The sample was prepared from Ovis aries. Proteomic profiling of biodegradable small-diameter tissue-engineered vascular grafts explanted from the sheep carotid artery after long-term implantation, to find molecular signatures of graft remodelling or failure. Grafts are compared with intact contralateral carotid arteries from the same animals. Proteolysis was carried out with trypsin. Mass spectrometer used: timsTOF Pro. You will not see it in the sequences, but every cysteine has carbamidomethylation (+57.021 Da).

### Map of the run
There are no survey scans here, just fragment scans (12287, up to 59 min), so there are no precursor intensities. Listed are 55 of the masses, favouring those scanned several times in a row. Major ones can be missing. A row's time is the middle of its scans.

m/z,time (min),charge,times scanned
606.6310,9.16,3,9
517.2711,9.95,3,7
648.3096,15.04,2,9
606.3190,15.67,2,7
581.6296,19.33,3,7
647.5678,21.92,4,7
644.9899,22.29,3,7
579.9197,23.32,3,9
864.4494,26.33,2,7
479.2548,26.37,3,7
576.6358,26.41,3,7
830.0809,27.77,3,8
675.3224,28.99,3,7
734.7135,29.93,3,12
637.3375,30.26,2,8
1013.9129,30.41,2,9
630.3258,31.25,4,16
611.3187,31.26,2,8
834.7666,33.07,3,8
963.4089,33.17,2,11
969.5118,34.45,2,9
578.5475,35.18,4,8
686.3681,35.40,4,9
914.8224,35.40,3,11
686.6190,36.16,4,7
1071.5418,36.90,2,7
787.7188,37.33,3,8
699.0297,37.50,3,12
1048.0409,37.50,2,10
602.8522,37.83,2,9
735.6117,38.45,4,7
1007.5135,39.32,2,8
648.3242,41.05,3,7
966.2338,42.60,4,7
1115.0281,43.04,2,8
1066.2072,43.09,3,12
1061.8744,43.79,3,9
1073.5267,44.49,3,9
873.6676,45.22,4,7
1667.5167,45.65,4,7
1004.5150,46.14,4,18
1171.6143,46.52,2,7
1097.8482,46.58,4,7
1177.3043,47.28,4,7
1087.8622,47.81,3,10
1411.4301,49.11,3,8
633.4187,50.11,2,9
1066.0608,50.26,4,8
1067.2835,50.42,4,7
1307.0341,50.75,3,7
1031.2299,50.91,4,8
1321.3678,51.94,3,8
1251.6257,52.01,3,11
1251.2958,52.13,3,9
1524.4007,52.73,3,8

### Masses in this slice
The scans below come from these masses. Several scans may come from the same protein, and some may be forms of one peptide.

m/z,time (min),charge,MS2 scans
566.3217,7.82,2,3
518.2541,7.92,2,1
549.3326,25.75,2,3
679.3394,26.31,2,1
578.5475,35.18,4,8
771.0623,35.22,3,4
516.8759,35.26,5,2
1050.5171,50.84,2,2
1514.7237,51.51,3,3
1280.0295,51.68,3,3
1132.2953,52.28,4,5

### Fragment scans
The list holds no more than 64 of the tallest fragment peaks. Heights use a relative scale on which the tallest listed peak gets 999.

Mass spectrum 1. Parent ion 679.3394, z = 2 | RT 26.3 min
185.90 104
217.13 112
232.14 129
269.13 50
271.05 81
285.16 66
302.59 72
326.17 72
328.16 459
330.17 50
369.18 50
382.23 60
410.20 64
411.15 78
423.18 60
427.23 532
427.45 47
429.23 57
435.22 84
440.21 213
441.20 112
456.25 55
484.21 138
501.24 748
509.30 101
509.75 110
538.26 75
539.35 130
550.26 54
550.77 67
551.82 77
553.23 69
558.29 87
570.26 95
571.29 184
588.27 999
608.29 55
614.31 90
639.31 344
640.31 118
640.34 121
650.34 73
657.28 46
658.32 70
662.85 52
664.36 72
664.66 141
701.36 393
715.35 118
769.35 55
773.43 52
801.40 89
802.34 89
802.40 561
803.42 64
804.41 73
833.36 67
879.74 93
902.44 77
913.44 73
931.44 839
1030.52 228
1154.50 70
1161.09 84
Ion assignments: 501.24 (y5) | 588.27 (y6) | 701.36 (y7) | 802.40 (y8) | 931.44 (y9) | 1030.52 (y10) | 328.16 (b3) | 427.23 (b4) | 484.21 (y5-NH3) | 570.26 (y6-H2O) | 913.44 (y9-H2O) | 410.20 (b4-NH3) | 538.26 (b5-H2O) | 639.31 (b6-H2O) | 456.25 (int VQVE)
Potential peptides:
  [Carbamyl]-GVQVETISPGDGR [probable]

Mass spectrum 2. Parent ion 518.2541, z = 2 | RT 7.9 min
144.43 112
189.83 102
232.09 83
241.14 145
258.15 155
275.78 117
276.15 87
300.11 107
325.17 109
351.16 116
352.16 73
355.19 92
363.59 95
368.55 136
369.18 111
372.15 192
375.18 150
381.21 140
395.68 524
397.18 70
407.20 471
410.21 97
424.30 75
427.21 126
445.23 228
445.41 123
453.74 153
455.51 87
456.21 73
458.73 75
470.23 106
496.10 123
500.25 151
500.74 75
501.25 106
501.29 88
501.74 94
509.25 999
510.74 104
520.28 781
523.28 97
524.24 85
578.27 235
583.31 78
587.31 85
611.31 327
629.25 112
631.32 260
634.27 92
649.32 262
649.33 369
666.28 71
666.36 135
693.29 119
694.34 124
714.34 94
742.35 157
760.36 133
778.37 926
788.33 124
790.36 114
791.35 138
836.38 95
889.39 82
Ion assignments: 276.15 (y2) | 407.20 (y3) | 520.28 (y4) | 649.32 (y5) | 325.17 (y5 2+) | 778.37 (y6) | 453.74 (y7 2+) | 258.15 (b2) | 760.36 (b6) | 889.39 (b7) | 631.32 (y5-H2O) | 369.18 (b3-H2O) | 611.31 (b5-H2O) | 742.35 (b6-H2O) | 509.25 (precursor-H2O 2+)
Potential peptides:
  EKEELMEK [confident]

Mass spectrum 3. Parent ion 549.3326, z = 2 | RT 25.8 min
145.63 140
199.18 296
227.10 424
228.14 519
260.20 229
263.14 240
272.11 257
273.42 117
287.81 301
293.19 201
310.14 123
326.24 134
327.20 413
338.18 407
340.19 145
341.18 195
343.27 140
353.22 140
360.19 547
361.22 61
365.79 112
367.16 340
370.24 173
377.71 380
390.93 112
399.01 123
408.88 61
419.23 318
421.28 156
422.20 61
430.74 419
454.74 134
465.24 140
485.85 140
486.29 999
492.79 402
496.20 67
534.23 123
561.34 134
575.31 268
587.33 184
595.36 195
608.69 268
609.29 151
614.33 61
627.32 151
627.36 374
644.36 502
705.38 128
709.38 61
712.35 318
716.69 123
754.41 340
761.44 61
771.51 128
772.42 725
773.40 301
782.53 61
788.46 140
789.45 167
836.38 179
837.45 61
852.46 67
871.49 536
Ion assignments: 260.20 (y2) | 486.29 (y4) | 587.33 (y5) | 644.36 (y6) | 772.42 (y7) | 871.49 (y8) | 492.79 (y9 2+) | 326.24 (b3) | 627.32 (y6-NH3) | 754.41 (y7-H2O) | 377.71 (y7-H2O 2+)
Potential peptides:
  LLVQGTPELK [confident]

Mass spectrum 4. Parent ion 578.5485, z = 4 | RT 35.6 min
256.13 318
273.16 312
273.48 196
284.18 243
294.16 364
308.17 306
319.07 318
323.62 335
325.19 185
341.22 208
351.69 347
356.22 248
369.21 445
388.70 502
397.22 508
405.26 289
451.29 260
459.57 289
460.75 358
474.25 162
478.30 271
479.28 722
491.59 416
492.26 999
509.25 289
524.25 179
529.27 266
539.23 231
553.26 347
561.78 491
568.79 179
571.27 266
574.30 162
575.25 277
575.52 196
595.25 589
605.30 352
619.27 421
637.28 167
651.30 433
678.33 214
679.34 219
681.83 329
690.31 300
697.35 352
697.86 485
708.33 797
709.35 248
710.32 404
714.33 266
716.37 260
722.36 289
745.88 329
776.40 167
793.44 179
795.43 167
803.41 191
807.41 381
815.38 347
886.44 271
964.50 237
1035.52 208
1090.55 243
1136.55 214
Ion assignments: 284.18 (y2) | 807.41 (y7) | 460.75 (y8 2+) | 1035.52 (y9) | 561.78 (y10 2+) | 697.35 (y13 2+) | 745.88 (y14 2+) | 708.33 (b7) | 722.36 (b21 3+) | 474.25 (y4-H2O) | 351.69 (y6-H2O 2+) | 553.26 (y10-NH3 2+) | 690.31 (b7-H2O) | 803.41 (b8-H2O) | 308.17 (int GHL) | 369.21 (int LPGT) | 571.27 (int PGTLSD)
Potential peptides:
  AVGHLDDLPGTLSDLSDLHAHK [probable]

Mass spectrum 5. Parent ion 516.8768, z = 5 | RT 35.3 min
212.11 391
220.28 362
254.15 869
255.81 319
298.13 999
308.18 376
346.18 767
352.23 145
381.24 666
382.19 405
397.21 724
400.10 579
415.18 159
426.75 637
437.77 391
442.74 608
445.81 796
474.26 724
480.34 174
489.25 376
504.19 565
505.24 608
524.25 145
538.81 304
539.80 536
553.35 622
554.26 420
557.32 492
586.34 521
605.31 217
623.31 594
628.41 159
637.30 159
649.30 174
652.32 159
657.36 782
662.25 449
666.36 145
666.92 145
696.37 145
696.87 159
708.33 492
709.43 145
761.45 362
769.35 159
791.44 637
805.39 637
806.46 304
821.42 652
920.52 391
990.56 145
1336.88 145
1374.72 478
Against scan 4, this peptide measures about 269.18 Da heavier. Recurring here: that scan's b7. Shifted by that mass, divided by the ion's charge: that scan's y2 to 553.35 (y4 here), y10 2+ to 696.37 (y12 2+ here).
Ion assignments: 553.35 (y4) | 761.45 (y6) | 381.24 (y6 2+) | 437.77 (y7 2+) | 538.81 (y9 2+) | 696.37 (y12 2+) | 708.33 (b7) | 821.42 (b8) | 586.34 (y10-H2O 2+) | 1374.72 (y12-NH3) | 474.26 (int HAHK)
Potential peptides:
  AVGHLDDLPGTLSDLSDLHAHKLR [probable]

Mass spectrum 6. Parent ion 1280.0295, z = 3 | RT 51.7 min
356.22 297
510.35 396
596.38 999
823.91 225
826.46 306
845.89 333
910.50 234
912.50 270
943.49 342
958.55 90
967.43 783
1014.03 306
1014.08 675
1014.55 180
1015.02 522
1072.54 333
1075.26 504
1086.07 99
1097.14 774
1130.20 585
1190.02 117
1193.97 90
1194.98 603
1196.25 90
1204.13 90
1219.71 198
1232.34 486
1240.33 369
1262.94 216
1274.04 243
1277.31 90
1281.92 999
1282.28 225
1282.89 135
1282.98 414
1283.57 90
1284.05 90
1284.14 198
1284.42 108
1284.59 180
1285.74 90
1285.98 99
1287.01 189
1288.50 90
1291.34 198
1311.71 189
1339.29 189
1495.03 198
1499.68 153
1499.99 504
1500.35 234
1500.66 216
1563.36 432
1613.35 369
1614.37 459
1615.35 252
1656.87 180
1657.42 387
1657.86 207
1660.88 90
Ion assignments: 958.55 (y8) | 356.22 (b7 2+) | 826.46 (b8) | 823.91 (b16 2+) | 1014.03 (b20 2+) | 596.38 (b6-H2O) | 1274.04 (precursor-H2O 3+)
Potential peptides:
  AKLTISPDYAYGATGHPGIIPPNATLIFDVELLKLE [possible]

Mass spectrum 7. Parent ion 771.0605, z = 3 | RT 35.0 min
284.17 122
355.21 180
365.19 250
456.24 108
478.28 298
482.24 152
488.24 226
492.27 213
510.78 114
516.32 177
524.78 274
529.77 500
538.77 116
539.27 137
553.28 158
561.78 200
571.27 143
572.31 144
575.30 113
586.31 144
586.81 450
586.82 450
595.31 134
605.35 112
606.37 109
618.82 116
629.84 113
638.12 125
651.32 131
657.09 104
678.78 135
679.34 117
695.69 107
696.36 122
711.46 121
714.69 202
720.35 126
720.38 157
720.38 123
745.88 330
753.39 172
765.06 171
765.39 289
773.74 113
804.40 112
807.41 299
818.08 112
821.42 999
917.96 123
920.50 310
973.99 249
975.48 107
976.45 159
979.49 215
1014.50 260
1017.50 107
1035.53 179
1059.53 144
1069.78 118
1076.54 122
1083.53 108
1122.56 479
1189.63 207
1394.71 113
Same neutral mass as scan 4, in a different charge state. Recurring here: that scan's y2, y7, y9, y10 2+ and y14 2+.
Ion assignments: 284.17 (y2) | 355.21 (y3) | 492.27 (y4) | 605.35 (y5) | 720.38 (y6) | 807.41 (y7) | 920.50 (y8) | 1035.53 (y9) | 1122.56 (y10) | 561.78 (y10 2+) | 745.88 (y14 2+) | 973.99 (y18 2+) | 365.19 (b4) | 478.28 (b5) | 821.42 (b8) | 975.48 (b10) | 488.24 (b10 2+) | 1076.54 (b11) | 538.77 (b11 2+) | 1189.63 (b12) | 595.31 (b12 2+) | 1014.50 (b20 2+) | 1017.50 (y9-H2O) | 553.28 (y10-NH3 2+) | 575.30 (b6-H2O) | 529.77 (b11-H2O 2+) | 586.31 (b12-H2O 2+) | 765.06 (precursor-H2O 3+) | 765.39 (precursor-NH3 3+) | 456.24 (int PGTLS) | 571.27 (int PGTLSD) | 539.27 (b11 2+ 13C)
Potential peptides:
  AVGHLDDLPGTLSDLSDLHAHK [confident]

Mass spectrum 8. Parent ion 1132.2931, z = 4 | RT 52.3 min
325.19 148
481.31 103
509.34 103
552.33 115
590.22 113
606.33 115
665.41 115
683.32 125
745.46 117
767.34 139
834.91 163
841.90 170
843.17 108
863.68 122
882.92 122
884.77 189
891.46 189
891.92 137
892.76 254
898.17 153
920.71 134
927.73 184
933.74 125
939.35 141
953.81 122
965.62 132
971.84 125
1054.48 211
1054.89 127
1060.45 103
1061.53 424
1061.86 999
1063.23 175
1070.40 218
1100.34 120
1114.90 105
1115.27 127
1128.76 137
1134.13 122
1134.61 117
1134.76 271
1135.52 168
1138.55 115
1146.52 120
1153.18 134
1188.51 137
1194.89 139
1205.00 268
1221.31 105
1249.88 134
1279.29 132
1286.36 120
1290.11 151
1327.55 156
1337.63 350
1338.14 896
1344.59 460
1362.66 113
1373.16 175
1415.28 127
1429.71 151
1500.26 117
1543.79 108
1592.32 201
Ion assignments: 606.33 (y5) | 1337.63 (y23 2+) | 1373.16 (y24 2+) | 1429.71 (y25 2+) | 1061.53 (y28 3+) | 1188.51 (b10) | 1344.59 (b12) | 1327.55 (b12-NH3) | 1061.86 (y28 3+ 13C) | 1338.14 (y23 2+ 13C)
Potential peptides:
  EAMQQADDWLGVPQVIAPEEIVDPNVDEHSVMTYLSQFPK [possible]

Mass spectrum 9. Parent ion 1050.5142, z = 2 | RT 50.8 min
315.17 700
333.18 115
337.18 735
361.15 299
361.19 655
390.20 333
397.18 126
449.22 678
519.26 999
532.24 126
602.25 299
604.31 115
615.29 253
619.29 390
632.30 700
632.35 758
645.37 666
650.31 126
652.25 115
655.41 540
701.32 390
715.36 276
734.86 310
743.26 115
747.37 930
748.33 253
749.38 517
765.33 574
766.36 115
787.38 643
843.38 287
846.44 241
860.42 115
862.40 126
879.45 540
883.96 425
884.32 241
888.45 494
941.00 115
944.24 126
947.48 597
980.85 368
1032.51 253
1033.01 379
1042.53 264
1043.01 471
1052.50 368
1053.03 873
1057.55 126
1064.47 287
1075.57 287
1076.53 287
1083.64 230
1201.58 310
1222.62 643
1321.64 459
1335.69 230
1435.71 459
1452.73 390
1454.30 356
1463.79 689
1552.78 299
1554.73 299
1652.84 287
Ion assignments: 333.18 (y3) | 519.26 (y4) | 632.35 (y5) | 747.37 (y6) | 846.44 (y7) | 947.48 (y8) | 1222.62 (y10) | 1335.69 (y11) | 1652.84 (y14) | 650.31 (b6) | 765.33 (b7) | 315.17 (y3-H2O) | 532.24 (b5-NH3) | 632.30 (b6-H2O) | 860.42 (b8-H2O)
Potential peptides:
  YGINTTDIFQTVDLWEGK [confident]

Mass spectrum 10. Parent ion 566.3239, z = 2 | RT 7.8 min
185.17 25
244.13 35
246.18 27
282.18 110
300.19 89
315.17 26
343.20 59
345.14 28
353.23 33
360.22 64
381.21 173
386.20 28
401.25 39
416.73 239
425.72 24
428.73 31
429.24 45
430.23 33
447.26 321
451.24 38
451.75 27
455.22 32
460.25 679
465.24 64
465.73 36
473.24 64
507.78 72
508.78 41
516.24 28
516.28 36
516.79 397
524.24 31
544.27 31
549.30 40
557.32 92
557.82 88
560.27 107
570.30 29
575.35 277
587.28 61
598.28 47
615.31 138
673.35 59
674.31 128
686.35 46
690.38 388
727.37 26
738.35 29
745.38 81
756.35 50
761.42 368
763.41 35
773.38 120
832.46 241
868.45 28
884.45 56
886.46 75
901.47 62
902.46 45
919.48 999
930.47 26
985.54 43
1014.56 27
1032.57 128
Ion assignments: 246.18 (y2) | 360.22 (y3) | 447.26 (y4) | 575.35 (y5) | 690.38 (y6) | 761.42 (y7) | 381.21 (y7 2+) | 832.46 (y8) | 416.73 (y8 2+) | 919.48 (y9) | 460.25 (y9 2+) | 1032.57 (y10) | 516.79 (y10 2+) | 300.19 (b3) | 343.20 (b7 2+) | 886.46 (b9) | 985.54 (b10) | 429.24 (y4-H2O) | 430.23 (y4-NH3) | 673.35 (y6-NH3) | 901.47 (y9-H2O) | 902.46 (y9-NH3) | 451.24 (y9-H2O 2+) | 1014.56 (y10-H2O) | 507.78 (y10-H2O 2+) | 282.18 (b3-H2O) | 868.45 (b9-H2O) | 185.17 (a2) | 557.32 (precursor-H2O 2+) | 557.82 (precursor-NH3 2+) | 244.13 (int DK) | 345.14 (int SAAD) | 386.20 (int AADK)
Potential peptides:
  VLSAADKSNVK [confident]

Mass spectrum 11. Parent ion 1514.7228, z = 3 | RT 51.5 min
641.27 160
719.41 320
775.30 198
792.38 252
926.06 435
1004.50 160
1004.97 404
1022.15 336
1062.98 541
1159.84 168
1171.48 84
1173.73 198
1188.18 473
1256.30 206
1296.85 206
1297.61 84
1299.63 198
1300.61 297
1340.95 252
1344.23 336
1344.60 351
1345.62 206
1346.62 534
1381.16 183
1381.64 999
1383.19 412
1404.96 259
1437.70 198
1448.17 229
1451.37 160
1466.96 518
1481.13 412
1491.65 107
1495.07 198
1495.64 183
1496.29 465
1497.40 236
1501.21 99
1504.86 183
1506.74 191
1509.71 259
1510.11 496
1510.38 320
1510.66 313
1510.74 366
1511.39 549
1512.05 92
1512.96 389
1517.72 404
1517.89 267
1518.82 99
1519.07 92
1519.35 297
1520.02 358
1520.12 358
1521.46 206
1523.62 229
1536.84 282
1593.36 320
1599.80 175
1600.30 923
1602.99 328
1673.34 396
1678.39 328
Ion assignments: 719.41 (y6) | 1004.50 (y17 2+) | 1345.62 (y23 2+) | 1381.16 (y24 2+) | 1437.70 (y25 2+) | 1599.80 (y28 2+) | 1344.60 (b12) | 1299.63 (y11-NH3) | 641.27 (b6-H2O) | 1171.48 (b10-NH3)
Potential peptides:
  EAMQQADDWLGVPQVIAPEEIVDPNVDEHSVM[Oxidation]TYLSQFPK [possible]

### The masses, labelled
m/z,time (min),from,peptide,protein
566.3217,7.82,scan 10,VLSAADKSNVK,Hemoglobin subunit alpha-1/2 (P68240) (or a close relative)
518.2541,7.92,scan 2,EKEELMEK,FERM domain-containing protein (A0A836CQ71)
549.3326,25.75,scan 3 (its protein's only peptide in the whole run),LLVQGTPELK,E3 ubiquitin-protein ligase CBL (A0A836A430) (rests on one peptide)
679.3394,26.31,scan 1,[Carbamyl]-GVQVETISPGDGR,peptidylprolyl isomerase (A0A835ZVY6)
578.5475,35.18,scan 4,AVGHLDDLPGTLSDLSDLHAHK,Hemoglobin subunit alpha-1/2 (P68240) (or a close relative)
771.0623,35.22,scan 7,AVGHLDDLPGTLSDLSDLHAHK,Hemoglobin subunit alpha-1/2 (P68240) (or a close relative)
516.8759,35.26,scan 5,AVGHLDDLPGTLSDLSDLHAHKLR,Hemoglobin subunit alpha-1/2 (P68240) (or a close relative)
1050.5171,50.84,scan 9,YGINTTDIFQTVDLWEGK,TAGLN2
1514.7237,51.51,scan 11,EAMQQADDWLGVPQVIAPEEIVDPNVDEHSVM[Oxidation]TYLSQFPK (uncertain),"FLNC, if the peptide is right"
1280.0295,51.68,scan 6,AKLTISPDYAYGATGHPGIIPPNATLIFDVELLKLE (uncertain),"peptidylprolyl isomerase (A0A835ZVY6), if the peptide is right"
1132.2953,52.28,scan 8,EAMQQADDWLGVPQVIAPEEIVDPNVDEHSVMTYLSQFPK (uncertain),"FLNC, if the peptide is right"

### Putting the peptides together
- Scans 4, 5, 7 and 10: 3 peptides of Hemoglobin subunit alpha-1/2 (P68240). These scans cover residues 2-12 and 70-93 of its 142 residues.